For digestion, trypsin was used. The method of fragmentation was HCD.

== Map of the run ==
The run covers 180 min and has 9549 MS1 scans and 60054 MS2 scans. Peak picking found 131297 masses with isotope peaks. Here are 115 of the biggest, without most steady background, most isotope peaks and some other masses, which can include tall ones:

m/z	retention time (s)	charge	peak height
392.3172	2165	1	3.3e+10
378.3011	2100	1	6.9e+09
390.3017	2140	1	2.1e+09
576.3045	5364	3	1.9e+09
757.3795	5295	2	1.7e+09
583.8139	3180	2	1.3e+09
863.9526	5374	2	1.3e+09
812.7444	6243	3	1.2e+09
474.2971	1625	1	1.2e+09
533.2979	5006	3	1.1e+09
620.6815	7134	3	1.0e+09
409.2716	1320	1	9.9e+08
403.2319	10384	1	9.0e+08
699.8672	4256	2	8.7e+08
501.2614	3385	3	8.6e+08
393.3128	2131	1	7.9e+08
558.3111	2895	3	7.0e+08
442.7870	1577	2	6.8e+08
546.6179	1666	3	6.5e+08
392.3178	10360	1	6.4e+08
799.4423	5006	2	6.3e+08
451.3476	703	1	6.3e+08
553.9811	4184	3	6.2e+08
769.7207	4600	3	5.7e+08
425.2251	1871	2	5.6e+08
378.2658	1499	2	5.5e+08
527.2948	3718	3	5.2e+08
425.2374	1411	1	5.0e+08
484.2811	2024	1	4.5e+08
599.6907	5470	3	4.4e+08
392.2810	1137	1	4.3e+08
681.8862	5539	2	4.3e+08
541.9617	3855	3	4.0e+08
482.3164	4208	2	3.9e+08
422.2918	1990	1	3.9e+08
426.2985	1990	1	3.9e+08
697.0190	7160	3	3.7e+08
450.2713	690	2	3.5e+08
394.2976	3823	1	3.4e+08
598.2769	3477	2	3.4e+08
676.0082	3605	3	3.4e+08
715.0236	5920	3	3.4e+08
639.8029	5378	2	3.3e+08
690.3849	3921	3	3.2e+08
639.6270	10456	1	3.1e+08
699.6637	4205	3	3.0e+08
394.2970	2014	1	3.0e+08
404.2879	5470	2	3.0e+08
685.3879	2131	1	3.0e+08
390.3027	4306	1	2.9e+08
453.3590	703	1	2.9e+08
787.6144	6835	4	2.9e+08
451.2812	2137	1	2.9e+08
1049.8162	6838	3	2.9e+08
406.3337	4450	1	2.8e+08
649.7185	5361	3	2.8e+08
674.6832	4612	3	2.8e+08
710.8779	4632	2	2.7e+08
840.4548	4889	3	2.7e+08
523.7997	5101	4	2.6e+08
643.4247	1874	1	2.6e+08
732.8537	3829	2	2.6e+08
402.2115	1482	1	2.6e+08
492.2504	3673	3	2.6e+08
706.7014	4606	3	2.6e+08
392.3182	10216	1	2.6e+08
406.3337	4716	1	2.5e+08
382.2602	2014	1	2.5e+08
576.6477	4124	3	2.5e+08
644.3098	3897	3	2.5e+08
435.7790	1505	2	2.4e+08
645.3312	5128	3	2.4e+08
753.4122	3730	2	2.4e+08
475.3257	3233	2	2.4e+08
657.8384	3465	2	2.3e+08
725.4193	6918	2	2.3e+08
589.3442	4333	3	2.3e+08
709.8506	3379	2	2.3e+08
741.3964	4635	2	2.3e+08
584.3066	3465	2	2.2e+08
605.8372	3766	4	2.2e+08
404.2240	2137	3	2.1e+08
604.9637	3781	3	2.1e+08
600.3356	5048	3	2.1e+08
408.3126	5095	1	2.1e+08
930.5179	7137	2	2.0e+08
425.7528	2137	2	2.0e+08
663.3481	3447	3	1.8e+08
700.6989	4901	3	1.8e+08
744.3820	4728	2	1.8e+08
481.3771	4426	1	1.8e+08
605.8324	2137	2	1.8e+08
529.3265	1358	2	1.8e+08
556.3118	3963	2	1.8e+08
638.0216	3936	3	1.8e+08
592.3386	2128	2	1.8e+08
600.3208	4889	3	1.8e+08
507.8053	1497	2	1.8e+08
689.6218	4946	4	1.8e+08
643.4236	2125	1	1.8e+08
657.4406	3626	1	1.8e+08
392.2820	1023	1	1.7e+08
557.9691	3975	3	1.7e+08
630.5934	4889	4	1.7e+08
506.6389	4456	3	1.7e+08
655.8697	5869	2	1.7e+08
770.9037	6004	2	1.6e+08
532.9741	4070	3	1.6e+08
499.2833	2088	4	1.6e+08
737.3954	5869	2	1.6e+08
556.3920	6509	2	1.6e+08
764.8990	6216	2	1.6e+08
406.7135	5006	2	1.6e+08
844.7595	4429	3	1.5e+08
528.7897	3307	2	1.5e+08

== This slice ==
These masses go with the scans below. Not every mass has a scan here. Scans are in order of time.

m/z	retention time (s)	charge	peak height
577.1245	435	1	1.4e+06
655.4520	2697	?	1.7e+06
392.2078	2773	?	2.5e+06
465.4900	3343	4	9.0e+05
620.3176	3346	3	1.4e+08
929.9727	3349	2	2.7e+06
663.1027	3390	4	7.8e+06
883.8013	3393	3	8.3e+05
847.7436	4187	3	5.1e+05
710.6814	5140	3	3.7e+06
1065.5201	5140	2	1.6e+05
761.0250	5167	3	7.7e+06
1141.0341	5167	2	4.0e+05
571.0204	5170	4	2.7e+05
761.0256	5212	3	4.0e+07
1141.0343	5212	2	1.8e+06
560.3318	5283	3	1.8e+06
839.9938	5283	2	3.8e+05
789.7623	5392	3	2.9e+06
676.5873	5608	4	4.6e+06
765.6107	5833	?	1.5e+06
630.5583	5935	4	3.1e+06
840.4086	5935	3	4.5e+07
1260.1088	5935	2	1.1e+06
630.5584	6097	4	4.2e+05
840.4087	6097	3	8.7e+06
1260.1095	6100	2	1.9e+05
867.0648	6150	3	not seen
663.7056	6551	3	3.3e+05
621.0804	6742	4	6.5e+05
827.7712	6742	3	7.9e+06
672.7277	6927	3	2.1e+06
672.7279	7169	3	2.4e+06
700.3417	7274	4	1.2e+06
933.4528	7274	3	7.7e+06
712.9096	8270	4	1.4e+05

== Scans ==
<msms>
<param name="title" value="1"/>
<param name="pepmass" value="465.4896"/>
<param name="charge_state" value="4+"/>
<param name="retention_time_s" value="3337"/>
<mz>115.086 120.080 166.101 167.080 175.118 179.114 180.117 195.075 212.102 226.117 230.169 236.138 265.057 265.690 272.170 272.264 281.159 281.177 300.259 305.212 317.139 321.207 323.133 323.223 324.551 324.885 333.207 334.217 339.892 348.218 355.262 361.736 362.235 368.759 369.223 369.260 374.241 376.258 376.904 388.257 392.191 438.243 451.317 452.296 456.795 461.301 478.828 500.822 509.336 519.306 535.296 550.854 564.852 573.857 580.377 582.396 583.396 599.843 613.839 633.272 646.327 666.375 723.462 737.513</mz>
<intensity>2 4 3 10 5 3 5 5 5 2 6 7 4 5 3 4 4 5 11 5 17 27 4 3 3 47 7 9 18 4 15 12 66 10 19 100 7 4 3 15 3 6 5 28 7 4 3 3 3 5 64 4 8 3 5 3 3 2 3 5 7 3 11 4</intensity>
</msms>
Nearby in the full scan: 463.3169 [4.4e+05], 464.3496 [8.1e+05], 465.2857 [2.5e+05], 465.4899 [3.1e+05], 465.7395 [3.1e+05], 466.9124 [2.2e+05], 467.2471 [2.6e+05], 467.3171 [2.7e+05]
Fragment annotation: {"175.118": "y1", "272.170": "y2", "369.223": "y3", "633.272": "y5", "317.139": "y5²⁺", "737.513": "b1", "369.260": "b1²⁺", "613.839": "b5²⁺", "438.243": "y4-H3PO4", "535.296": "y5-H3PO4", "452.296": "b3-H3PO4²⁺", "500.822": "b4-H3PO4²⁺", "564.852": "b5-H3PO4²⁺", "305.212": "cleaved tag"}
Top candidate: [TMTpro]-K[TMTpro]PS[Phospho]PQPS[Phospho]PPR
Reliability: 0.95

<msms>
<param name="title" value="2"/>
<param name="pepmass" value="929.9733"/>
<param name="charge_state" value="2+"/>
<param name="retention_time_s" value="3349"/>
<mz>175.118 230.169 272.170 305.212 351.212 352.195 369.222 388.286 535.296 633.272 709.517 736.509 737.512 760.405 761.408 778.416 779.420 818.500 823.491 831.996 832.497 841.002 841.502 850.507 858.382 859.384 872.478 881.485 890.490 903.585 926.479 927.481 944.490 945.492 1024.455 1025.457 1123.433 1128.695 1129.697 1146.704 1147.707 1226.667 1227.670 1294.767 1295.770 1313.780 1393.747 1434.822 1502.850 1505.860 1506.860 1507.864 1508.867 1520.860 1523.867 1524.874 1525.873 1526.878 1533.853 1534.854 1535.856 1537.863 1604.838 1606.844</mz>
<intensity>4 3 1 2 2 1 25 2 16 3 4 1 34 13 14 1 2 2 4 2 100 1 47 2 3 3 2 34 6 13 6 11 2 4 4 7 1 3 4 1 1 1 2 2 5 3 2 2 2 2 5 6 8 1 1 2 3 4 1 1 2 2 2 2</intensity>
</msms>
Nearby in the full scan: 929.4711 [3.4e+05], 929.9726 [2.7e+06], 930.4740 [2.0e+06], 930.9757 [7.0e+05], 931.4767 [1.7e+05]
Same neutral mass as scan 1, in a different charge state and at about the same time. The peaks in common include that scan's b1, y1, y2, y3 and y5.
Fragment annotation: {"175.118": "y1", "272.170": "y2", "369.222": "y3", "633.272": "y5", "858.382": "y7", "737.512": "b1", "1226.667": "b5", "351.212": "y3-H2O", "352.195": "y3-NH3", "535.296": "y5-H3PO4", "760.405": "y7-H3PO4", "1024.455": "y9-H3PO4", "903.585": "b3-H3PO4", "1128.695": "b5-H3PO4", "709.517": "a1", "305.212": "cleaved tag", "859.384": "y7 13C", "1227.670": "b5 13C"}
Top candidate: [TMTpro]-K[TMTpro]PS[Phospho]PQPS[Phospho]PPR
Reliability: 0.99

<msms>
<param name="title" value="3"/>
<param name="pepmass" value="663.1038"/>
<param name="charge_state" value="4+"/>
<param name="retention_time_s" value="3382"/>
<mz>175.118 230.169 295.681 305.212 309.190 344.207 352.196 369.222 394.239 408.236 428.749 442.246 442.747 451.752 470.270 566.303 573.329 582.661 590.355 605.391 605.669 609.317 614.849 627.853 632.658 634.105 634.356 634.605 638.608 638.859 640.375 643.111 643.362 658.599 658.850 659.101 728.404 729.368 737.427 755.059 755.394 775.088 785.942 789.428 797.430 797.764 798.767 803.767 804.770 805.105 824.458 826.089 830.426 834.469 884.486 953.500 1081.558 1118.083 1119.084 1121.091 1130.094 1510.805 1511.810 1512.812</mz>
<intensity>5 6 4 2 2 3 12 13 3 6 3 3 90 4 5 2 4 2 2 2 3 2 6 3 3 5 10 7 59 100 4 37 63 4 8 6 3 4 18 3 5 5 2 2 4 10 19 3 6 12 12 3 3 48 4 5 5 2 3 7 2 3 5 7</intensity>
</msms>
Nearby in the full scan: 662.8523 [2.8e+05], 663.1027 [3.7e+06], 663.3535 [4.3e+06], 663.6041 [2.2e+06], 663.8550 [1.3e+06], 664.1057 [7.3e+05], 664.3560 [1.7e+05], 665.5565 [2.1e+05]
Fragment annotation: {"175.118": "y1", "369.222": "y3", "470.270": "y4", "640.375": "y6", "737.427": "y7", "824.458": "y8", "953.500": "y9", "1081.558": "y10", "785.942": "y12²⁺", "834.469": "y13²⁺", "590.355": "b2", "295.681": "b2²⁺", "344.207": "b3²⁺", "408.236": "b4²⁺", "566.303": "b9³⁺", "609.317": "b10³⁺", "352.196": "y3-NH3", "573.329": "b2-NH3", "884.486": "b5-H3PO4", "442.747": "b5-H3PO4²⁺", "638.608": "p-H3PO4⁴⁺", "658.599": "p-H2O⁴⁺", "658.850": "p-NH3⁴⁺", "305.212": "cleaved tag", "638.859": "p-H3PO4⁴⁺ 13C", "659.101": "p-NH3⁴⁺ 13C"}
Top candidate: [TMTpro]-ERPQS[Phospho]PGK[TMTpro]QESPGITPPR
Reliability: 0.99

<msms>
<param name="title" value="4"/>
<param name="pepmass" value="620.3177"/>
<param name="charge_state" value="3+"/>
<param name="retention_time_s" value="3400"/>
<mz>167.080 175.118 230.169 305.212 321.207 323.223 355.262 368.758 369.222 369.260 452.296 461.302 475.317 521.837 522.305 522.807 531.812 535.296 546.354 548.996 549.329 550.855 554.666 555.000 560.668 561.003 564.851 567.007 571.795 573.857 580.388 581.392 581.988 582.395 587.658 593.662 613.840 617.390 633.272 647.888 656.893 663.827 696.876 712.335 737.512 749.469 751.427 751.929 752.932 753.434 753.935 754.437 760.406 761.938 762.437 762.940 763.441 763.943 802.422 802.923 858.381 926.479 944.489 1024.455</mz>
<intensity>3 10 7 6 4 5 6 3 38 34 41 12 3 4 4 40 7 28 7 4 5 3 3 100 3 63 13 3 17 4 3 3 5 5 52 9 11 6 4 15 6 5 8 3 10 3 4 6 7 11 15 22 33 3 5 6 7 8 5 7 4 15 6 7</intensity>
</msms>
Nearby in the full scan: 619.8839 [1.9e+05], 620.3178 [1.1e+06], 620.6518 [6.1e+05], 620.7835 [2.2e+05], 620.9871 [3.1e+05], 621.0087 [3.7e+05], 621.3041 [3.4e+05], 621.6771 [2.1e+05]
The same neutral mass as scan 2, in a different charge state. The peaks in common include scan 2's b1, y1, y3, y5 and y7.
Fragment annotation: {"175.118": "y1", "369.222": "y3", "633.272": "y5", "858.381": "y7", "737.512": "b1", "369.260": "b1²⁺", "613.840": "b5²⁺", "535.296": "y5-H3PO4", "760.406": "y7-H3PO4", "1024.455": "y9-H3PO4", "452.296": "b3-H3PO4²⁺", "564.851": "b5-H3PO4²⁺", "696.876": "b7-H3PO4²⁺", "587.658": "p-H3PO4³⁺", "305.212": "cleaved tag"}
Top candidate: [TMTpro]-K[TMTpro]PS[Phospho]PQPS[Phospho]PPR
Reliability: 0.99

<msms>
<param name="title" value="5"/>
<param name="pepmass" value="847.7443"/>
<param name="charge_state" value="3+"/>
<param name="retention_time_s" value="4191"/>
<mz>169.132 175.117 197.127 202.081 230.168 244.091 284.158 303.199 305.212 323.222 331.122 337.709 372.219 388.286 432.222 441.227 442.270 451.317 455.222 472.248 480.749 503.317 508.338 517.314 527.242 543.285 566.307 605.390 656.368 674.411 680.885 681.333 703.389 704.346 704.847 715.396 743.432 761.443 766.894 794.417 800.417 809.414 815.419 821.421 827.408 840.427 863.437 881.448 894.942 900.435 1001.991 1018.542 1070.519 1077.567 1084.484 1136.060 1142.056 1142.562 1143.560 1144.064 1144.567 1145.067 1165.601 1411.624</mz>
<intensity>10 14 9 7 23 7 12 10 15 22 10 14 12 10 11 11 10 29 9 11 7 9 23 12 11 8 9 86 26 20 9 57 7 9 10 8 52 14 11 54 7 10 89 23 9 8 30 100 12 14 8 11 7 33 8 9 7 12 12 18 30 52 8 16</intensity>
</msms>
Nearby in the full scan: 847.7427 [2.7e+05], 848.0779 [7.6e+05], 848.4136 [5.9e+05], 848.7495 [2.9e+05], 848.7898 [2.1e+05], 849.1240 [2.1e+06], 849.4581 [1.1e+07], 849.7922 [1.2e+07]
Fragment annotation: {"451.317": "y1", "508.338": "y2", "605.390": "y3", "303.199": "y3²⁺", "566.307": "b3", "681.333": "b4", "794.417": "b5", "881.448": "b6", "1077.567": "b8", "674.411": "y4-H3PO4", "337.709": "y4-H3PO4²⁺", "761.443": "y5-H3PO4", "1165.601": "y9-H3PO4", "863.437": "b6-H2O", "284.158": "int SPV", "331.122": "int SNE", "527.242": "int PVSNE", "305.212": "cleaved tag"}
Top candidate: [TMTpro]-SSSDISPVSNESTSSS[Phospho]PGK[TMTpro]
Reliability: 0.98

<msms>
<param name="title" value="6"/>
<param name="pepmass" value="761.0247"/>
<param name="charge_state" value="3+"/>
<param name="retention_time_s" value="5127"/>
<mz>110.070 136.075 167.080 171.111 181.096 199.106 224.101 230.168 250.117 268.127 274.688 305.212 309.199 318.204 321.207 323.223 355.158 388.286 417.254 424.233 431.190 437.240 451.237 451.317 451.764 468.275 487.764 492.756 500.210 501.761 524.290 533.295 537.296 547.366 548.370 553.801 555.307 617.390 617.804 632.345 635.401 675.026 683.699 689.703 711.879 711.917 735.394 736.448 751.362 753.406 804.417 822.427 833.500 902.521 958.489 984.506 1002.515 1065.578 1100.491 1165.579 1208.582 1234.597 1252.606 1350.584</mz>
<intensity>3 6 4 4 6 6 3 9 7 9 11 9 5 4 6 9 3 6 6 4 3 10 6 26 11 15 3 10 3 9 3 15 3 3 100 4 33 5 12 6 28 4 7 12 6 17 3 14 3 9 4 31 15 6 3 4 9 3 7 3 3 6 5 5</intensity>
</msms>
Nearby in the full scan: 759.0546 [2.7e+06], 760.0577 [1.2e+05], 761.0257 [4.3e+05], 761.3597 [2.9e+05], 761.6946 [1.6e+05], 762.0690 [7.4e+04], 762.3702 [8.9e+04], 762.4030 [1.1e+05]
Fragment annotation: {"451.317": "y1", "548.370": "y2", "274.688": "y2²⁺", "635.401": "y3", "318.204": "y3²⁺", "736.448": "y4", "833.500": "y5", "417.254": "y5²⁺", "468.275": "b1", "555.307": "b2", "753.406": "b4", "617.390": "y3-H2O", "309.199": "y3-H2O²⁺", "902.521": "y6-H3PO4", "451.764": "y6-H3PO4²⁺", "1065.578": "y7-H3PO4", "533.295": "y7-H3PO4²⁺", "632.345": "y9-H3PO4²⁺", "537.296": "b2-H2O", "735.394": "b4-H2O", "822.427": "b5-H3PO4", "1100.491": "b7-H2O", "1350.584": "b9-H3PO4", "171.111": "int PT-CO", "181.096": "int PT-H2O", "199.106": "int PT", "136.075": "imm. Y", "305.212": "cleaved tag"}
Top candidate: [TMTpro]-YSPTS[Phospho]PTYS[Phospho]PTSPK[TMTpro]
Reliability: 0.98

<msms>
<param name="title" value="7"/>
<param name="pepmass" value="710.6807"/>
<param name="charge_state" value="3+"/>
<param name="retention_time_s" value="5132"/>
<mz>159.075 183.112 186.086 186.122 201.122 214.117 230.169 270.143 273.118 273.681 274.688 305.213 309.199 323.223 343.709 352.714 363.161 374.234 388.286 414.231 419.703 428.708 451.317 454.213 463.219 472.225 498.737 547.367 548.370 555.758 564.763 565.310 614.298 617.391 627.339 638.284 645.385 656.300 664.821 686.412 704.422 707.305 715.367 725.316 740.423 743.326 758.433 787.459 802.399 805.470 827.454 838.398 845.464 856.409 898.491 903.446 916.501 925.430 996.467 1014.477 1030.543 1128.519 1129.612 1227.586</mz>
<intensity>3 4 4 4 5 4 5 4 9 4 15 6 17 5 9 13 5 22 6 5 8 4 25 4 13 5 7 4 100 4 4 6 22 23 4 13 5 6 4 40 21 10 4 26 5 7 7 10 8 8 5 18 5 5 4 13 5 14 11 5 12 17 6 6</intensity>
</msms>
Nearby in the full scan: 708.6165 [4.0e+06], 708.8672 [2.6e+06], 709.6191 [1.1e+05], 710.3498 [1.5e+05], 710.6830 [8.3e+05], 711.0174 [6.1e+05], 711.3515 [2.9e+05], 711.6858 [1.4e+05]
Fragment annotation: {"451.317": "y1", "548.370": "y2", "274.688": "y2²⁺", "715.367": "y3", "802.399": "y4", "903.446": "y5", "656.300": "b3", "743.326": "b4", "856.409": "b5", "1014.477": "b7", "1128.519": "b8", "1227.586": "b9", "617.391": "y3-H3PO4", "309.199": "y3-H3PO4²⁺", "704.422": "y4-H3PO4", "352.714": "y4-H3PO4²⁺", "805.470": "y5-H3PO4", "638.284": "b3-H2O", "725.316": "b4-H2O", "758.433": "b5-H3PO4", "838.398": "b5-H2O", "845.464": "b6-H3PO4", "925.430": "b6-H2O", "916.501": "b7-H3PO4", "996.467": "b7-H2O", "1030.543": "b8-H3PO4", "1129.612": "b9-H3PO4", "159.075": "int SA", "183.112": "int SL-H2O", "186.086": "int AN", "186.122": "int NV-CO", "201.122": "int SL", "214.117": "int NV", "273.118": "int SAN", "305.213": "cleaved tag"}
Top candidate: [TMTpro]-S[Phospho]PSSLSANVTSS[Phospho]PK[TMTpro]
Reliability: 0.99

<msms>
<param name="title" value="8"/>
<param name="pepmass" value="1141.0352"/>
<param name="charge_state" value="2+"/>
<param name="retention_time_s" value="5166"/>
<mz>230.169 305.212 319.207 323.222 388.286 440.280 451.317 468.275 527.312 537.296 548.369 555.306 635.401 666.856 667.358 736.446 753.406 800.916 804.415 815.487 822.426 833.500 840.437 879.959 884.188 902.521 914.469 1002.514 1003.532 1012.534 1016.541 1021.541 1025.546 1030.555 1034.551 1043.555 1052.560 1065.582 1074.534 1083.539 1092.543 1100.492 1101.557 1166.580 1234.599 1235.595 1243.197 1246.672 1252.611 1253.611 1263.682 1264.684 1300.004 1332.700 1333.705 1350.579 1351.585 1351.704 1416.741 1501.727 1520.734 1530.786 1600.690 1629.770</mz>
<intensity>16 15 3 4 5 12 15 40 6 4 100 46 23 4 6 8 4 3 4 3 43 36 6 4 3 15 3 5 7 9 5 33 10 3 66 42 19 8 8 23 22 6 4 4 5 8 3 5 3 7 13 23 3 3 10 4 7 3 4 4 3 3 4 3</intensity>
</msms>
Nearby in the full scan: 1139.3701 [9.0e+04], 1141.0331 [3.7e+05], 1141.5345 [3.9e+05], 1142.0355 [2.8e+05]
The same neutral mass as scan 6, in a different charge state. The peaks in common include that scan's b1, b2, b4, y1, y2, y3, y4 and y5.
Fragment annotation: {"451.317": "y1", "548.369": "y2", "635.401": "y3", "736.446": "y4", "833.500": "y5", "468.275": "b1", "555.306": "b2", "753.406": "b4", "815.487": "y5-H2O", "902.521": "y6-H3PO4", "1065.582": "y7-H3PO4", "1263.682": "y9-H3PO4", "537.296": "b2-H2O", "822.426": "b5-H3PO4", "1100.492": "b7-H2O", "1350.579": "b9-H3PO4", "440.280": "a1", "527.312": "a2", "305.212": "cleaved tag"}
Top candidate: [TMTpro]-YSPTS[Phospho]PTYS[Phospho]PTSPK[TMTpro]
Reliability: 0.98

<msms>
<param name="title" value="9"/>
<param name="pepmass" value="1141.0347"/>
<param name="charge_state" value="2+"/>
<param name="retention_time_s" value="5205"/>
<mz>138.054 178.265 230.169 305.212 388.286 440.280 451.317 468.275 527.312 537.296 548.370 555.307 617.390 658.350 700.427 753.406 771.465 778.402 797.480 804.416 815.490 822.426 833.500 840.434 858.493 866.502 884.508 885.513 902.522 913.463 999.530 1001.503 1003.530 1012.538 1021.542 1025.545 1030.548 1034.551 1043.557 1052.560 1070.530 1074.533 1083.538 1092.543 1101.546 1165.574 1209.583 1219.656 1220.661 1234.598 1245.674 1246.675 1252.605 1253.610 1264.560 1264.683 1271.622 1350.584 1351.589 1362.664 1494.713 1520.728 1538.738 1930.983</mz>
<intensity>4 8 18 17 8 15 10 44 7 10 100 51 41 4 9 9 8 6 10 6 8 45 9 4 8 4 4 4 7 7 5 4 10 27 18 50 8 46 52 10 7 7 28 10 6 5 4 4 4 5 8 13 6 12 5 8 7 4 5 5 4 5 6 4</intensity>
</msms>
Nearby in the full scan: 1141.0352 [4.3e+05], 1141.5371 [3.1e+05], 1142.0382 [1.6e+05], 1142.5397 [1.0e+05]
Fragment annotation: {"451.317": "y1", "548.370": "y2", "913.463": "y5", "468.275": "b1", "555.307": "b2", "753.406": "b4", "617.390": "y3-H3PO4", "815.490": "y5-H3PO4", "902.522": "y6-H3PO4", "537.296": "b2-H2O", "822.426": "b5-H3PO4", "1350.584": "b9-H2O", "440.280": "a1", "527.312": "a2", "305.212": "cleaved tag", "1351.589": "b9-H2O 13C"}
Top candidate: [TMTpro]-YSPTS[Phospho]PTYSPTS[Phospho]PK[TMTpro]
Reliability: 0.45
Not ruled out: [TMTpro]-YSPTSPT[Phospho]YSPTS[Phospho]PK[TMTpro] (prob. 0.35); [TMTpro]-YSPTSPTY[Phospho]SPTS[Phospho]PK[TMTpro] (prob. 0.10)
Positional isomers that this scan does not fully resolve.

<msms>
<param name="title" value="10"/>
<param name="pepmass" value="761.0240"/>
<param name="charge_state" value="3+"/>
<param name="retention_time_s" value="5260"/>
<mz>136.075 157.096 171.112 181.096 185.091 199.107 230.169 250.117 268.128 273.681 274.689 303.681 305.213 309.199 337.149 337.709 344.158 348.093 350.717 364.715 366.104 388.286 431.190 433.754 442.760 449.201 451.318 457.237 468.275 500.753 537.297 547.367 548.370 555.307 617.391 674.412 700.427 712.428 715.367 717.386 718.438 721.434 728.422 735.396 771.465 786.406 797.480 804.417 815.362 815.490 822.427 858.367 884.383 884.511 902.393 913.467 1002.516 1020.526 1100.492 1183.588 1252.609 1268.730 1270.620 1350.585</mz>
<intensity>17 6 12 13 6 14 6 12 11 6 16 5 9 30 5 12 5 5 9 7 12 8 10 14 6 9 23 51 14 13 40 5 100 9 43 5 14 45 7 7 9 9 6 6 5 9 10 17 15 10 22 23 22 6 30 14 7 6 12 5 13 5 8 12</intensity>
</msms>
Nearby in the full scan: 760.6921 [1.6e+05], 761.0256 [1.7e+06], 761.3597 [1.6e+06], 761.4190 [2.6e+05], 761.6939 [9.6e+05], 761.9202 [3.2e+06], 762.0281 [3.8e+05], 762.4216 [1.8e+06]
The same precursor as scan 6, but 2 min later. A modification may sit on another residue here, which would move the fragments between the two sites. Shared peaks include that scan's b1, y1, y2 and y2²⁺.
Fragment annotation: {"451.318": "y1", "548.370": "y2", "274.689": "y2²⁺", "715.367": "y3", "913.467": "y5", "457.237": "y5²⁺", "500.753": "y6²⁺", "468.275": "b1", "617.391": "y3-H3PO4", "309.199": "y3-H3PO4²⁺", "718.438": "y4-H3PO4", "815.490": "y5-H3PO4", "537.297": "b2-H3PO4", "735.396": "b4-H3PO4", "815.362": "b4-H2O", "822.427": "b5-H3PO4", "902.393": "b5-H2O", "1020.526": "b7-H3PO4", "1100.492": "b7-H2O", "1183.588": "b8-H3PO4", "1270.620": "b9-H3PO4", "1350.585": "b9-H2O", "157.096": "int SP-CO", "171.112": "int PT-CO", "181.096": "int PT-H2O", "185.091": "int SP", "199.107": "int PT", "348.093": "int S[Phospho]PT-H2O", "366.104": "int S[Phospho]PT", "449.201": "int SPTY", "136.075": "imm. Y", "305.213": "cleaved tag"}
Top candidate: [TMTpro]-YS[Phospho]PTSPTYSPTS[Phospho]PK[TMTpro]
Reliability: 0.80
Not ruled out: [TMTpro]-YSPTS[Phospho]PTYSPTS[Phospho]PK[TMTpro] (prob. 0.10)
Positional isomers that this scan does not fully resolve.

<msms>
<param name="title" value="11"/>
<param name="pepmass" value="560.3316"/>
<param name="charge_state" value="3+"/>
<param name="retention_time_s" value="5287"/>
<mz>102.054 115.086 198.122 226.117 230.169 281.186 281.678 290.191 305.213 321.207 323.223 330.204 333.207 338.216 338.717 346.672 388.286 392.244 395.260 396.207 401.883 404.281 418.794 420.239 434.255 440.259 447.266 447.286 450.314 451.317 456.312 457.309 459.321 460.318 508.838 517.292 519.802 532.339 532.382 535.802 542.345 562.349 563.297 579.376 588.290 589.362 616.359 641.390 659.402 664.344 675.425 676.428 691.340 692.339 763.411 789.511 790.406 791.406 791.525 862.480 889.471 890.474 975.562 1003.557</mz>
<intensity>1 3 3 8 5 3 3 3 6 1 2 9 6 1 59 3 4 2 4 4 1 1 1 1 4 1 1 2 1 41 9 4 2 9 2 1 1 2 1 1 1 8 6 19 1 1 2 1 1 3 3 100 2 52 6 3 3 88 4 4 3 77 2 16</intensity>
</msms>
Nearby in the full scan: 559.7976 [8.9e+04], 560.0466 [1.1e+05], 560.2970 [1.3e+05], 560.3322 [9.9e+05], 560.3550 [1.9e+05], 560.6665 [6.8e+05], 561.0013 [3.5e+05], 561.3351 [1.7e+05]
Fragment annotation: {"451.317": "y1", "579.376": "y2", "290.191": "y2²⁺", "676.428": "y3", "338.717": "y3²⁺", "789.511": "y4", "395.260": "y4²⁺", "434.255": "b1", "563.297": "b2", "692.339": "b3", "791.406": "b4", "890.474": "b5", "1003.557": "b6", "562.349": "y2-NH3", "281.678": "y2-NH3²⁺", "659.402": "y3-NH3", "330.204": "y3-NH3²⁺", "664.344": "a3", "763.411": "a4", "862.480": "a5", "975.562": "a6", "198.122": "int PQ-CO", "226.117": "int PQ", "102.054": "imm. E", "305.213": "cleaved tag"}
Top candidate: [TMTpro]-EEEVVIPQK[TMTpro]
Reliability: 0.99

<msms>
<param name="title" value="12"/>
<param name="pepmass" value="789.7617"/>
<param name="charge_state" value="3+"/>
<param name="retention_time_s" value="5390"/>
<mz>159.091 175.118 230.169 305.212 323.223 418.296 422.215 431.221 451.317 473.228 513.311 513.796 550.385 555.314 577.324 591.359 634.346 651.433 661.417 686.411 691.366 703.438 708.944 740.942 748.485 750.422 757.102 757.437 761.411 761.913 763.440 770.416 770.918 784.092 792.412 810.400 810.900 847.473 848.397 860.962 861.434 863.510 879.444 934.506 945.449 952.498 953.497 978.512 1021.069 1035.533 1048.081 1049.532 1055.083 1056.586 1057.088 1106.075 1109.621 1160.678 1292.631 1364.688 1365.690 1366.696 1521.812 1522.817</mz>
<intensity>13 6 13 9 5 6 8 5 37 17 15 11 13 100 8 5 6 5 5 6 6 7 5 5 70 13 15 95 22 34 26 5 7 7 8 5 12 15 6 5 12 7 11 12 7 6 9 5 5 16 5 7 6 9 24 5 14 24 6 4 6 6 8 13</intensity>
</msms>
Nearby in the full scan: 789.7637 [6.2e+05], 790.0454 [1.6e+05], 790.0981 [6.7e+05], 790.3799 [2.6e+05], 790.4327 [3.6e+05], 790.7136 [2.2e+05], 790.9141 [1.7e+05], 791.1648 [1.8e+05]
Fragment annotation: {"451.317": "y1", "550.385": "y2", "651.433": "y3", "748.485": "y4", "863.510": "y5", "1160.678": "y8", "418.296": "b1", "703.438": "b3", "513.796": "b6²⁺", "810.400": "b11²⁺", "686.411": "b3-NH3", "1109.621": "b7-H3PO4", "555.314": "b7-H3PO4²⁺", "1521.812": "b11-H3PO4", "761.411": "b11-H3PO4²⁺", "757.102": "p-H3PO4³⁺", "784.092": "p-NH3³⁺", "305.212": "cleaved tag", "761.913": "b11-H3PO4²⁺ 13C", "1522.817": "b11-H3PO4 13C"}
Top candidate: [TMTpro]-LERPPET[Phospho]PTVDPTVK[TMTpro]
Reliability: 0.99

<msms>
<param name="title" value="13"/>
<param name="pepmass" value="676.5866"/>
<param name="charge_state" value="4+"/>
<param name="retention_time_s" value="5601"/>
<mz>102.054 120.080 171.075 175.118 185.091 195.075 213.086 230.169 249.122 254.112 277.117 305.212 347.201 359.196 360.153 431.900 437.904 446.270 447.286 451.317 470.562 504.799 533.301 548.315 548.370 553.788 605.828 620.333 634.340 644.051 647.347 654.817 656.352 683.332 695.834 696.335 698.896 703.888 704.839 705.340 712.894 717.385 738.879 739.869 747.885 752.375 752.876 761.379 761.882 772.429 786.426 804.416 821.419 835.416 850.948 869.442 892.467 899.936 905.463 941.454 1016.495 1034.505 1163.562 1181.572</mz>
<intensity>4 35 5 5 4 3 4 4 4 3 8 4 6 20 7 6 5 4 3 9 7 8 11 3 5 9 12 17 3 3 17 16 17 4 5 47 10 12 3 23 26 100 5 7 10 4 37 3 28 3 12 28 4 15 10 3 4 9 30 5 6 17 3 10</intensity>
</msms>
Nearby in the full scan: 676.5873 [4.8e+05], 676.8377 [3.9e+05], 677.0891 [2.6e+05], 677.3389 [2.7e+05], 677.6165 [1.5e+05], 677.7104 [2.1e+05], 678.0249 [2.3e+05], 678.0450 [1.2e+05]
Fragment annotation: {"175.118": "y1", "347.201": "y3", "446.270": "y4", "533.301": "y5", "620.333": "y6", "717.385": "y7", "359.196": "y7²⁺", "804.416": "y8", "905.463": "y9", "1034.505": "y10", "1181.572": "y11", "553.788": "b4²⁺", "654.817": "b6²⁺", "705.340": "b7²⁺", "761.882": "b8²⁺", "835.416": "b9²⁺", "899.936": "b10²⁺", "1016.495": "y10-H2O", "1163.562": "y11-H2O", "447.286": "b3-H3PO4²⁺", "504.799": "b4-H3PO4²⁺", "548.315": "b5-H3PO4²⁺", "605.828": "b6-H3PO4²⁺", "656.352": "b7-H3PO4²⁺", "696.335": "b7-H2O²⁺", "712.894": "b8-H3PO4²⁺", "752.876": "b8-H2O²⁺", "786.426": "b9-H3PO4²⁺", "850.948": "b10-H3PO4²⁺", "941.454": "b11-H2O²⁺", "185.091": "int SP", "249.122": "int FE-CO", "277.117": "int FE", "102.054": "imm. E", "120.080": "imm. F", "305.212": "cleaved tag"}
Top candidate: [TMTpro]-S[Phospho]K[TMTpro]SDSDTLFETSPSSVATR
Reliability: 0.75
Not ruled out: [TMTpro]-SK[TMTpro]S[Phospho]DSDTLFETSPSSVATR (prob. 0.20)
Positional isomers that this scan does not fully resolve.

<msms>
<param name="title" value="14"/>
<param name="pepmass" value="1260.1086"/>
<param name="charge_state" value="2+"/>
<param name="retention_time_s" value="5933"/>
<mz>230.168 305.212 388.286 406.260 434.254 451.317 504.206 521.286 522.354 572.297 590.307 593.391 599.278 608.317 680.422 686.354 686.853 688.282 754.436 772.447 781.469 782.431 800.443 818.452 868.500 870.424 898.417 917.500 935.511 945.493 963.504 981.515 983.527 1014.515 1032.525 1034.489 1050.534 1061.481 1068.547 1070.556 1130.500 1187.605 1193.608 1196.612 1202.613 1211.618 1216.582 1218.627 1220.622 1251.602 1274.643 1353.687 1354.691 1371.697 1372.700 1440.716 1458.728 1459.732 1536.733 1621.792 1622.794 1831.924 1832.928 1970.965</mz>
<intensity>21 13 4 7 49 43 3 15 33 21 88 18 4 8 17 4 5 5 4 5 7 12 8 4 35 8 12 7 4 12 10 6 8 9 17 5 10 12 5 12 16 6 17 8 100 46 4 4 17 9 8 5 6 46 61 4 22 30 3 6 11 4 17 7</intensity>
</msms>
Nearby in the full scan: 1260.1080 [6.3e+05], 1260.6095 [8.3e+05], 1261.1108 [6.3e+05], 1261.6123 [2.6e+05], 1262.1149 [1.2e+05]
Fragment annotation: {"451.317": "y1", "522.354": "y2", "593.391": "y3", "680.422": "y4", "781.469": "y5", "868.500": "y6", "983.527": "y7", "1070.556": "y8", "1274.643": "y10", "1371.697": "y11", "686.354": "y11²⁺", "1458.728": "y12", "1621.792": "y13", "1831.924": "y15", "434.254": "b1", "521.286": "b2", "688.282": "b3", "898.417": "b5", "1061.481": "b6", "1353.687": "y11-H2O", "1440.716": "y12-H2O", "590.307": "b3-H3PO4", "800.443": "b5-H3PO4", "963.504": "b6-H3PO4", "1050.534": "b7-H3PO4", "1130.500": "b7-H2O", "406.260": "a1", "870.424": "a5", "1251.602": "p-NH3²⁺", "504.206": "int PGFSD", "305.212": "cleaved tag", "686.853": "y11²⁺ 13C", "1354.691": "y11-H2O 13C", "1372.700": "y11 13C", "1459.732": "y12 13C", "1622.794": "y13 13C"}
Top candidate: [TMTpro]-ESS[Phospho]PLYSPGFSDSTSAAK[TMTpro]
Reliability: 0.99

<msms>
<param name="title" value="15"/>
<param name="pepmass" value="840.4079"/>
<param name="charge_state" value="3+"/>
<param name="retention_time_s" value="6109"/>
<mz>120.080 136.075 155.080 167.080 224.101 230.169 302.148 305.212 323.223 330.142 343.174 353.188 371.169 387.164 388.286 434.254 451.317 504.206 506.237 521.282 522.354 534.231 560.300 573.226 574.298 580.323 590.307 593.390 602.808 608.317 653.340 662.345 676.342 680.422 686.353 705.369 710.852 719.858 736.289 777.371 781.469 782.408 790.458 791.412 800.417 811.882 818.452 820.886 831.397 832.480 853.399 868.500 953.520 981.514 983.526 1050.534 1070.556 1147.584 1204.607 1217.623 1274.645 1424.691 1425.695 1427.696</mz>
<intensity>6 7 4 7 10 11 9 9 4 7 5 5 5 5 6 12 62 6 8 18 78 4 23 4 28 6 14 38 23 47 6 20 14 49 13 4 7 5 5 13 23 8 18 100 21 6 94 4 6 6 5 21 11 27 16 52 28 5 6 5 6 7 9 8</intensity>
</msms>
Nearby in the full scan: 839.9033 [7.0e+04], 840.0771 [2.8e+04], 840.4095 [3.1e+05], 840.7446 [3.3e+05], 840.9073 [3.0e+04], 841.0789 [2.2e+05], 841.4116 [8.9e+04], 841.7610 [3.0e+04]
Same neutral mass as scan 14, in a different charge state, but 3 min later. A modification may sit on another residue here, which would move the fragments between the two sites. Shared peaks include scan 14's y3, y4, y5, y6, y7, y8, y10 and y11²⁺.
Fragment annotation: {"451.317": "y1", "522.354": "y2", "593.390": "y3", "680.422": "y4", "781.469": "y5", "868.500": "y6", "983.526": "y7", "1070.556": "y8", "1217.623": "y9", "1274.645": "y10", "686.353": "y11²⁺", "434.254": "b1", "521.282": "b2", "608.317": "b3", "705.369": "b4", "818.452": "b5", "981.514": "b6", "590.307": "b3-H2O", "1050.534": "b7-H3PO4", "1147.584": "b8-H3PO4", "1204.607": "b9-H3PO4", "580.323": "a3", "790.458": "a5", "953.520": "a6", "155.080": "int PG", "302.148": "int PGF", "504.206": "int PGFSD", "120.080": "imm. F", "136.075": "imm. Y", "305.212": "cleaved tag"}
Top candidate: [TMTpro]-ESSPLYS[Phospho]PGFSDSTSAAK[TMTpro]
Reliability: 0.99

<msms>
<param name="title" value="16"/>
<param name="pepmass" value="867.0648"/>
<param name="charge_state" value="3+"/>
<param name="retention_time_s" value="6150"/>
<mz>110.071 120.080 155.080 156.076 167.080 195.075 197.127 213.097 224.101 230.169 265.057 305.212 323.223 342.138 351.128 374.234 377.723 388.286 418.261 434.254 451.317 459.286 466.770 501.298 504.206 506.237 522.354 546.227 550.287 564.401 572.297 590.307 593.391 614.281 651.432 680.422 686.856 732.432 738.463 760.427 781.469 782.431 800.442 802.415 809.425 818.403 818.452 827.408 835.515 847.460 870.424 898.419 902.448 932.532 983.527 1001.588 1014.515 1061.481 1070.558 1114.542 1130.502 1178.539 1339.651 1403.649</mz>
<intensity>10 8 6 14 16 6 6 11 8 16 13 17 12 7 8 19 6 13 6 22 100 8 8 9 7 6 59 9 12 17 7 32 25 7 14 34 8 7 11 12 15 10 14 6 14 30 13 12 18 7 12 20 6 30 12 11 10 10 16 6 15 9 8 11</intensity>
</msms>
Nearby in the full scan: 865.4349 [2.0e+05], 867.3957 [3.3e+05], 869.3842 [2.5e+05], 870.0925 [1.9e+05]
Against scan 14, the neutral mass is about 79.97 Da heavier. The peaks in common include scan 14's b6, y1, y2, y3, y4, y5, y7 and y8.
Fragment annotation: {"451.317": "y1", "522.354": "y2", "593.391": "y3", "680.422": "y4", "781.469": "y5", "983.527": "y7", "1070.558": "y8", "434.254": "b1", "898.419": "b5", "1061.481": "b6", "590.307": "b3-H3PO4", "800.442": "b5-H3PO4", "1130.502": "b7-H3PO4", "870.424": "a5", "155.080": "int PG", "265.057": "int S[Phospho]P", "504.206": "int PGFSD", "120.080": "imm. F", "305.212": "cleaved tag"}
Top candidate: [TMTpro]-ESS[Phospho]PLYS[Phospho]PGFSDSTSAAK[TMTpro]
Reliability: 0.80
Not ruled out: [TMTpro]-ES[Phospho]SPLYS[Phospho]PGFSDSTSAAK[TMTpro] (prob. 0.15)
Positional isomers that this scan does not fully resolve.

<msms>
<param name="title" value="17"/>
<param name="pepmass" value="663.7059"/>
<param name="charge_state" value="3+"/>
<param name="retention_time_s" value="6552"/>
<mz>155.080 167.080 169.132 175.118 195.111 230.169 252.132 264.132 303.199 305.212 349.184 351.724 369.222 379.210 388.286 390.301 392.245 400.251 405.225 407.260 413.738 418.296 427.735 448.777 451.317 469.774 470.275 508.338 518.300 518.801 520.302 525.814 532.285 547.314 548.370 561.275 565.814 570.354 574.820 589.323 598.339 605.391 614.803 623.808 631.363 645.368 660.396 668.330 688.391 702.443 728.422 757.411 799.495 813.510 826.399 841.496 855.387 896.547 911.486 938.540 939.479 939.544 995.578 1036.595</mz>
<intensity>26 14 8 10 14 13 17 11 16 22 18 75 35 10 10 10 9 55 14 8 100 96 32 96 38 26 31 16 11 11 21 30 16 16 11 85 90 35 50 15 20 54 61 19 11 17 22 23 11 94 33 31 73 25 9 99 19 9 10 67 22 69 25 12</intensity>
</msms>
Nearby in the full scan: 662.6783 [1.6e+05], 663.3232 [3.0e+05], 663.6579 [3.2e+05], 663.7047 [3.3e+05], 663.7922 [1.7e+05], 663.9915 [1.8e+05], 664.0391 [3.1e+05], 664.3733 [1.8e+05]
Fragment annotation: {"451.317": "y1", "508.338": "y2", "605.391": "y3", "303.199": "y3²⁺", "702.443": "y4", "351.724": "y4²⁺", "799.495": "y5", "400.251": "y5²⁺", "896.547": "y6", "448.777": "y6²⁺", "525.814": "y8²⁺", "418.296": "b1", "826.399": "b5", "939.479": "b6", "728.422": "b5-H3PO4", "995.578": "b8-H3PO4", "390.301": "a1", "911.486": "a6", "155.080": "int PG", "195.111": "int PP", "252.132": "int PGP", "349.184": "int PGPP", "305.212": "cleaved tag"}
Top candidate: [TMTpro]-LPSS[Phospho]GLPGPPPPGK[TMTpro]
Reliability: 0.60
Not ruled out: [TMTpro]-LPS[Phospho]SGLPGPPPPGK[TMTpro] (prob. 0.35)
Positional isomers that this scan does not fully resolve.

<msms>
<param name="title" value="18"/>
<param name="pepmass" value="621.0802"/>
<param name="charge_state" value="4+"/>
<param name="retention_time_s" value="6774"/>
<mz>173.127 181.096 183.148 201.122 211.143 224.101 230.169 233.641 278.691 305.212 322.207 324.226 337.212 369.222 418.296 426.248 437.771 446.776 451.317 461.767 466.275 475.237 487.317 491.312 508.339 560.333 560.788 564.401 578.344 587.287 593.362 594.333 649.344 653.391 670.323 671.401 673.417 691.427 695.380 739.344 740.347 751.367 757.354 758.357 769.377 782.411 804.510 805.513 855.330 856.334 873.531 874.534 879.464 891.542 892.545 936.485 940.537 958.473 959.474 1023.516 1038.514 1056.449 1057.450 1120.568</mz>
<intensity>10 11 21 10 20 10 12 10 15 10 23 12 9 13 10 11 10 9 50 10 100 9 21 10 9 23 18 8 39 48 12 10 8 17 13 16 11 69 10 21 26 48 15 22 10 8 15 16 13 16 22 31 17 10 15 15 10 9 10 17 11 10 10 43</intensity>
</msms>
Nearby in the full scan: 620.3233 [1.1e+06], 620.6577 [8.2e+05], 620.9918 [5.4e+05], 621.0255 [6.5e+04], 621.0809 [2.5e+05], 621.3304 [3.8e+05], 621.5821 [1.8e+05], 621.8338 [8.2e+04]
Fragment annotation: {"369.222": "y3", "466.275": "y4", "233.641": "y4²⁺", "594.333": "y5", "695.380": "y6", "782.411": "y7", "879.464": "y8", "936.485": "y9", "1023.516": "y10", "1120.568": "y11", "560.788": "y11²⁺", "418.296": "b1", "769.377": "b4", "1038.514": "b7", "487.317": "b2-H3PO4", "671.401": "b4-H3PO4", "751.367": "b4-H2O", "940.537": "b7-H3PO4", "324.226": "int PIL", "593.362": "int PTAPIL", "305.212": "cleaved tag"}
Top candidate: [TMTpro]-LS[Phospho]PSPTAPILPSGPSTQPPPR
Reliability: 0.95

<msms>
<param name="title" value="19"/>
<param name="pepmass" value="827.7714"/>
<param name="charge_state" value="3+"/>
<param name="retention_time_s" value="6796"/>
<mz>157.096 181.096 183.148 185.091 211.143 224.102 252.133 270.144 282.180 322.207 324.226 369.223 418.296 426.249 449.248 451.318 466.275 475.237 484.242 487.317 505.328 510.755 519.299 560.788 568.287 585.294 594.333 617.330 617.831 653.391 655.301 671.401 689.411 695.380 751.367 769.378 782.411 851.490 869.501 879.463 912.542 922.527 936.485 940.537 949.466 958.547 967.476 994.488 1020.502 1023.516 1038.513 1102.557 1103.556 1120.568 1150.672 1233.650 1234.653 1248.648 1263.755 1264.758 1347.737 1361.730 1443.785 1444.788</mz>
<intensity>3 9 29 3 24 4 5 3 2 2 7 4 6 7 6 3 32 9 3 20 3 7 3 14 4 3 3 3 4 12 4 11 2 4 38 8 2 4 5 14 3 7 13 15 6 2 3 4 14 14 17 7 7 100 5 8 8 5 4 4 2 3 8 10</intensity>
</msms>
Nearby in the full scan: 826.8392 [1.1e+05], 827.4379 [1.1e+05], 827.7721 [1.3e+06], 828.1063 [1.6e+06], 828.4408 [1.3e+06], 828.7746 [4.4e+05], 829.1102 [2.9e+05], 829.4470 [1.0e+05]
Same neutral mass as scan 18, in a different charge state and at about the same time. Recurring here: that scan's y5, y6, y7, y8, y9, y10, y11 and y11²⁺.
Fragment annotation: {"369.223": "y3", "466.275": "y4", "594.333": "y5", "695.380": "y6", "782.411": "y7", "879.463": "y8", "936.485": "y9", "1023.516": "y10", "1120.568": "y11", "560.788": "y11²⁺", "1233.650": "y12", "617.330": "y12²⁺", "1443.785": "y14", "418.296": "b1", "585.294": "b2", "769.378": "b4", "967.476": "b6", "1038.513": "b7", "1248.648": "b9", "1361.730": "b10", "449.248": "y4-NH3", "1102.557": "y11-H2O", "487.317": "b2-H3PO4", "671.401": "b4-H3PO4", "751.367": "b4-H2O", "869.501": "b6-H3PO4", "949.466": "b6-H2O", "940.537": "b7-H3PO4", "1020.502": "b7-H2O", "1150.672": "b9-H3PO4", "1263.755": "b10-H3PO4", "157.096": "int PS-CO", "183.148": "int PI-CO", "185.091": "int PS", "211.143": "int PI", "252.133": "int PTA-H2O", "270.144": "int PTA", "282.180": "int API", "324.226": "int PIL", "617.831": "y12²⁺ 13C", "1103.556": "y11-H2O 13C", "1234.653": "y12 13C", "1264.758": "b10-H3PO4 13C", "1444.788": "y14 13C"}
Top candidate: [TMTpro]-LS[Phospho]PSPTAPILPSGPSTQPPPR
Reliability: 0.95

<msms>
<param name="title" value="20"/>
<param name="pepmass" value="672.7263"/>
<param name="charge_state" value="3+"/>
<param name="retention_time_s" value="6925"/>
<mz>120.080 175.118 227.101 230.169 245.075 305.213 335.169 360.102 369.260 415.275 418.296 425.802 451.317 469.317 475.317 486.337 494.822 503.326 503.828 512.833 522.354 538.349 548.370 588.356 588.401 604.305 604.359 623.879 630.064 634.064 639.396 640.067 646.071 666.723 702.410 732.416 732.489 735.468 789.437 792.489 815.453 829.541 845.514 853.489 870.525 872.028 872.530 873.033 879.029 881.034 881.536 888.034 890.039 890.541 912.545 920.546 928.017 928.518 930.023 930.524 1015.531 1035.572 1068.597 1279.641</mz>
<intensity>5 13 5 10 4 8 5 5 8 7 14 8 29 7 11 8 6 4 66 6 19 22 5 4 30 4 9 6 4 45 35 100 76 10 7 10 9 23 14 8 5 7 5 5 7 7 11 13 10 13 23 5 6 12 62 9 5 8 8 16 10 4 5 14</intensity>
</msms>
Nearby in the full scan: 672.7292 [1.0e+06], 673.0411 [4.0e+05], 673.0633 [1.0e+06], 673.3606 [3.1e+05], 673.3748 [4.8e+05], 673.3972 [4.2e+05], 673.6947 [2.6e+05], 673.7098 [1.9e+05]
Fragment annotation: {"175.118": "y1", "486.337": "y4", "702.410": "y6", "912.545": "y8", "369.260": "b1²⁺", "425.802": "b2²⁺", "469.317": "b3²⁺", "815.453": "b9²⁺", "1068.597": "y10-H3PO4", "503.828": "b4-H3PO4²⁺", "640.067": "p-H3PO4³⁺", "666.723": "p-H2O³⁺", "305.213": "cleaved tag"}
Top candidate: [TMTpro]-K[TMTpro]LSS[Phospho]PLSEVIVR
Reliability: 0.98

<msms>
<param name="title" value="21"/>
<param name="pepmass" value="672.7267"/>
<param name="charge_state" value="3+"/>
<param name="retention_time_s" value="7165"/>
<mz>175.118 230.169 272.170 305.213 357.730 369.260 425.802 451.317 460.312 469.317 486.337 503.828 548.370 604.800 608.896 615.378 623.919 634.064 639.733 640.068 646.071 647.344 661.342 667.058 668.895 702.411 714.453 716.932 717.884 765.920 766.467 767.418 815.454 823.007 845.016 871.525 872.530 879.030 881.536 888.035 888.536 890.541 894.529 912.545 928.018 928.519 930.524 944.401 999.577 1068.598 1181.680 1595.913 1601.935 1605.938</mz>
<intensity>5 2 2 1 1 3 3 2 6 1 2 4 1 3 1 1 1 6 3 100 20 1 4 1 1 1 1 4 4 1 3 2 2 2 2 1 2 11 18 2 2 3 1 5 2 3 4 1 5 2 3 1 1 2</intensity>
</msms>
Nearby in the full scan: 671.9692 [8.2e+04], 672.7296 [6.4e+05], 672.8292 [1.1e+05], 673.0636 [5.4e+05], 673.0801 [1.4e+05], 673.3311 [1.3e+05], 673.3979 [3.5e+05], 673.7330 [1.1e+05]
Same precursor as scan 20, but 4 min later. A modification may sit on another residue here, which would move the fragments between the two sites. Recurring here: that scan's b1²⁺, b2²⁺, b9²⁺, y1, y4, y6 and y8.
Fragment annotation: {"175.118": "y1", "486.337": "y4", "615.378": "y5", "702.411": "y6", "912.545": "y8", "999.577": "y9", "369.260": "b1²⁺", "425.802": "b2²⁺", "765.920": "b8²⁺", "815.454": "b9²⁺", "894.529": "y8-H2O", "1068.598": "y10-H3PO4", "1181.680": "y11-H3PO4", "460.312": "b3-H3PO4²⁺", "503.828": "b4-H3PO4²⁺", "608.896": "b6-H3PO4²⁺", "716.932": "b8-H3PO4²⁺", "766.467": "b9-H3PO4²⁺", "823.007": "b10-H3PO4²⁺", "640.068": "p-H3PO4³⁺", "305.213": "cleaved tag"}
Top candidate: [TMTpro]-K[TMTpro]LS[Phospho]SPLSEVIVR
Reliability: 0.90
Not ruled out: [TMTpro]-K[TMTpro]LSS[Phospho]PLSEVIVR (prob. 0.10)
Positional isomers that this scan does not fully resolve.

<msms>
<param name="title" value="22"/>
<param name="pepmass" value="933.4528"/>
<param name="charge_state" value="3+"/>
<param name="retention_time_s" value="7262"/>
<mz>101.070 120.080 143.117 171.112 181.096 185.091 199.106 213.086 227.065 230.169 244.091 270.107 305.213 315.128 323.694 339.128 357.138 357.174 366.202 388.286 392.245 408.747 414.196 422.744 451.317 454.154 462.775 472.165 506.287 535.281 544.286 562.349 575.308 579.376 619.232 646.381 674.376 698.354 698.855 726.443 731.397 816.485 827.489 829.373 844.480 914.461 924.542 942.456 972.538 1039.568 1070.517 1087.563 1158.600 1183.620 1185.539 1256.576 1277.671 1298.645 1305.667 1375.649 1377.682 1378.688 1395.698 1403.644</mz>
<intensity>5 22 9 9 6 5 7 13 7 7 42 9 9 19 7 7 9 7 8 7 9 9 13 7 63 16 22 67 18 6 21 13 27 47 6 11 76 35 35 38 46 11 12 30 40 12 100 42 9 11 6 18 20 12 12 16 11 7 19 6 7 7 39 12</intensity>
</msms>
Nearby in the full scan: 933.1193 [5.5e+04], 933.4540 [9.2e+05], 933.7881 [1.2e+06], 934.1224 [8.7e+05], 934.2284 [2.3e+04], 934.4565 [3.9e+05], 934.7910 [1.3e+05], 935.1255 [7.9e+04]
Fragment annotation: {"451.317": "y1", "579.376": "y2", "726.443": "y3", "827.489": "y4", "924.542": "y5", "462.775": "y5²⁺", "1039.568": "y6", "1183.620": "y8", "1298.645": "y9", "1395.698": "y10", "698.354": "y10²⁺", "392.245": "b1", "506.287": "b2", "829.373": "b5", "942.456": "b6", "1070.517": "b7", "1185.539": "b8", "1256.576": "b9", "1403.644": "b10", "562.349": "y2-NH3", "1377.682": "y10-H2O", "575.308": "b3-H3PO4", "674.376": "b4-H3PO4", "731.397": "b5-H3PO4", "844.480": "b6-H3PO4", "972.538": "b7-H3PO4", "1087.563": "b8-H3PO4", "1158.600": "b9-H3PO4", "1305.667": "b10-H3PO4", "914.461": "a6", "1375.649": "a10", "143.117": "int GI-CO", "171.112": "int GI", "181.096": "int PT-H2O", "185.091": "int PD-CO", "199.106": "int PT", "213.086": "int PD", "244.091": "int QD", "270.107": "int PDG", "315.128": "int QDA", "357.138": "int PDGS", "357.174": "int IQD", "414.196": "int GIQD", "472.165": "int PDGSD", "101.070": "imm. Q", "120.080": "imm. F", "305.213": "cleaved tag", "698.855": "y10²⁺ 13C", "1378.688": "y10-H2O 13C"}
Top candidate: [TMTpro]-SNS[Phospho]VGIQDAFPDGSDPTFQK[TMTpro]
Reliability: 0.99

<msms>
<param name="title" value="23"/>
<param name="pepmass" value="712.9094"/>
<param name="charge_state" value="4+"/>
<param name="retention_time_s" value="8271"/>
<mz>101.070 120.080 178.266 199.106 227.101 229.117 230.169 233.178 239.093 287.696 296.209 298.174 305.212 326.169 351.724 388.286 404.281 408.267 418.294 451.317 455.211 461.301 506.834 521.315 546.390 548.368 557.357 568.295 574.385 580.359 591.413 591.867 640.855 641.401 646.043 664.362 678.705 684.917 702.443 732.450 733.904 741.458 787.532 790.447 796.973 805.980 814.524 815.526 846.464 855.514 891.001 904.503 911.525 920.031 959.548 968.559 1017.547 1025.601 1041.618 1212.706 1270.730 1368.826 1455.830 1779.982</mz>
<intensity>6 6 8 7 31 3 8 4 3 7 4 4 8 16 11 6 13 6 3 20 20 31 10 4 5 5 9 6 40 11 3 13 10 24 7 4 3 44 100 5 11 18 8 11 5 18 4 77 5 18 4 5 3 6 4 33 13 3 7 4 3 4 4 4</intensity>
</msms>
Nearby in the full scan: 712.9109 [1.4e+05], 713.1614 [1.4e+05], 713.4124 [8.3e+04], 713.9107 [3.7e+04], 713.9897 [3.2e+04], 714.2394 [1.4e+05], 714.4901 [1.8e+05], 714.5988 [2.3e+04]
Fragment annotation: {"580.359": "y2", "506.834": "y3²⁺", "557.357": "y4²⁺", "640.855": "y5²⁺", "733.904": "y7²⁺", "790.447": "y8²⁺", "904.503": "y10²⁺", "1017.547": "y12²⁺", "678.705": "y12³⁺", "404.281": "b1", "461.301": "b2", "574.385": "b3", "702.443": "b4", "815.526": "b5", "1041.618": "b7", "591.867": "y5-H3PO4²⁺", "641.401": "y6-H3PO4²⁺", "1368.826": "y7-H3PO4", "684.917": "y7-H3PO4²⁺", "741.458": "y8-H3PO4²⁺", "805.980": "y9-H3PO4²⁺", "855.514": "y10-H3PO4²⁺", "920.031": "y11-H3PO4²⁺", "968.559": "y12-H3PO4²⁺", "546.390": "a3", "787.532": "a5", "199.106": "int PE-CO", "227.101": "int PE", "229.117": "int EV", "326.169": "int PEV", "455.211": "int PEVE", "568.295": "int PEVEL", "101.070": "imm. Q", "305.212": "cleaved tag"}
Top candidate: [TMTpro]-VGIQLPEVELSVS[Phospho]TK[TMTpro]K[TMTpro]E
Reliability: 0.95

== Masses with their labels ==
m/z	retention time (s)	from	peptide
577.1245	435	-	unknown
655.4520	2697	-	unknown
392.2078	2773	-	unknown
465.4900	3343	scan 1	[TMTpro]-K[TMTpro]PS[Phospho]PQPS[Phospho]PPR
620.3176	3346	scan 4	[TMTpro]-K[TMTpro]PS[Phospho]PQPS[Phospho]PPR
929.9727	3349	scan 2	[TMTpro]-K[TMTpro]PS[Phospho]PQPS[Phospho]PPR
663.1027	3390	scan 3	[TMTpro]-ERPQS[Phospho]PGK[TMTpro]QESPGITPPR
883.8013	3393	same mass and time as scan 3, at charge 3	[TMTpro]-ERPQS[Phospho]PGK[TMTpro]QESPGITPPR
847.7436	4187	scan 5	[TMTpro]-SSSDISPVSNESTSSS[Phospho]PGK[TMTpro]
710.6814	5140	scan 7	[TMTpro]-S[Phospho]PSSLSANVTSS[Phospho]PK[TMTpro]
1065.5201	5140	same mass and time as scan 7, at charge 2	[TMTpro]-S[Phospho]PSSLSANVTSS[Phospho]PK[TMTpro]
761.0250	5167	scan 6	[TMTpro]-YSPTS[Phospho]PTYS[Phospho]PTSPK[TMTpro]
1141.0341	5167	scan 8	[TMTpro]-YSPTS[Phospho]PTYS[Phospho]PTSPK[TMTpro]
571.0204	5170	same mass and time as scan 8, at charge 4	[TMTpro]-YSPTS[Phospho]PTYS[Phospho]PTSPK[TMTpro]
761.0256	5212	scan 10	[TMTpro]-YS[Phospho]PTSPTYSPTS[Phospho]PK[TMTpro] (site uncertain)
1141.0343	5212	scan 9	[TMTpro]-YSPTS[Phospho]PTYSPTS[Phospho]PK[TMTpro] (site uncertain)
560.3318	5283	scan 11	[TMTpro]-EEEVVIPQK[TMTpro]
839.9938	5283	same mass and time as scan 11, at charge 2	[TMTpro]-EEEVVIPQK[TMTpro]
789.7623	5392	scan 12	[TMTpro]-LERPPET[Phospho]PTVDPTVK[TMTpro]
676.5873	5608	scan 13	[TMTpro]-S[Phospho]K[TMTpro]SDSDTLFETSPSSVATR (site uncertain)
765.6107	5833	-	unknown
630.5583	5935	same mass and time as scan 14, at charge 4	[TMTpro]-ESS[Phospho]PLYSPGFSDSTSAAK[TMTpro]
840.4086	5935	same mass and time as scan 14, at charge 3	[TMTpro]-ESS[Phospho]PLYSPGFSDSTSAAK[TMTpro]
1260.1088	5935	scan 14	[TMTpro]-ESS[Phospho]PLYSPGFSDSTSAAK[TMTpro]
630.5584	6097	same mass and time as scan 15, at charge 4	[TMTpro]-ESSPLYS[Phospho]PGFSDSTSAAK[TMTpro]
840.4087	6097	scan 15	[TMTpro]-ESSPLYS[Phospho]PGFSDSTSAAK[TMTpro]
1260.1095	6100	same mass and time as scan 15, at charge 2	[TMTpro]-ESSPLYS[Phospho]PGFSDSTSAAK[TMTpro]
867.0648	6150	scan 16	[TMTpro]-ESS[Phospho]PLYS[Phospho]PGFSDSTSAAK[TMTpro] (site uncertain)
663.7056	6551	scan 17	[TMTpro]-LPSS[Phospho]GLPGPPPPGK[TMTpro] (site uncertain)
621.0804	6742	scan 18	[TMTpro]-LS[Phospho]PSPTAPILPSGPSTQPPPR
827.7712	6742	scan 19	[TMTpro]-LS[Phospho]PSPTAPILPSGPSTQPPPR
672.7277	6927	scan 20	[TMTpro]-K[TMTpro]LSS[Phospho]PLSEVIVR
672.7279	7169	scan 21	[TMTpro]-K[TMTpro]LS[Phospho]SPLSEVIVR (site uncertain)
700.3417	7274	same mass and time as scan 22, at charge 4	[TMTpro]-SNS[Phospho]VGIQDAFPDGSDPTFQK[TMTpro]
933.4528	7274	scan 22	[TMTpro]-SNS[Phospho]VGIQDAFPDGSDPTFQK[TMTpro]
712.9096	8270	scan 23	[TMTpro]-VGIQLPEVELSVS[Phospho]TK[TMTpro]K[TMTpro]E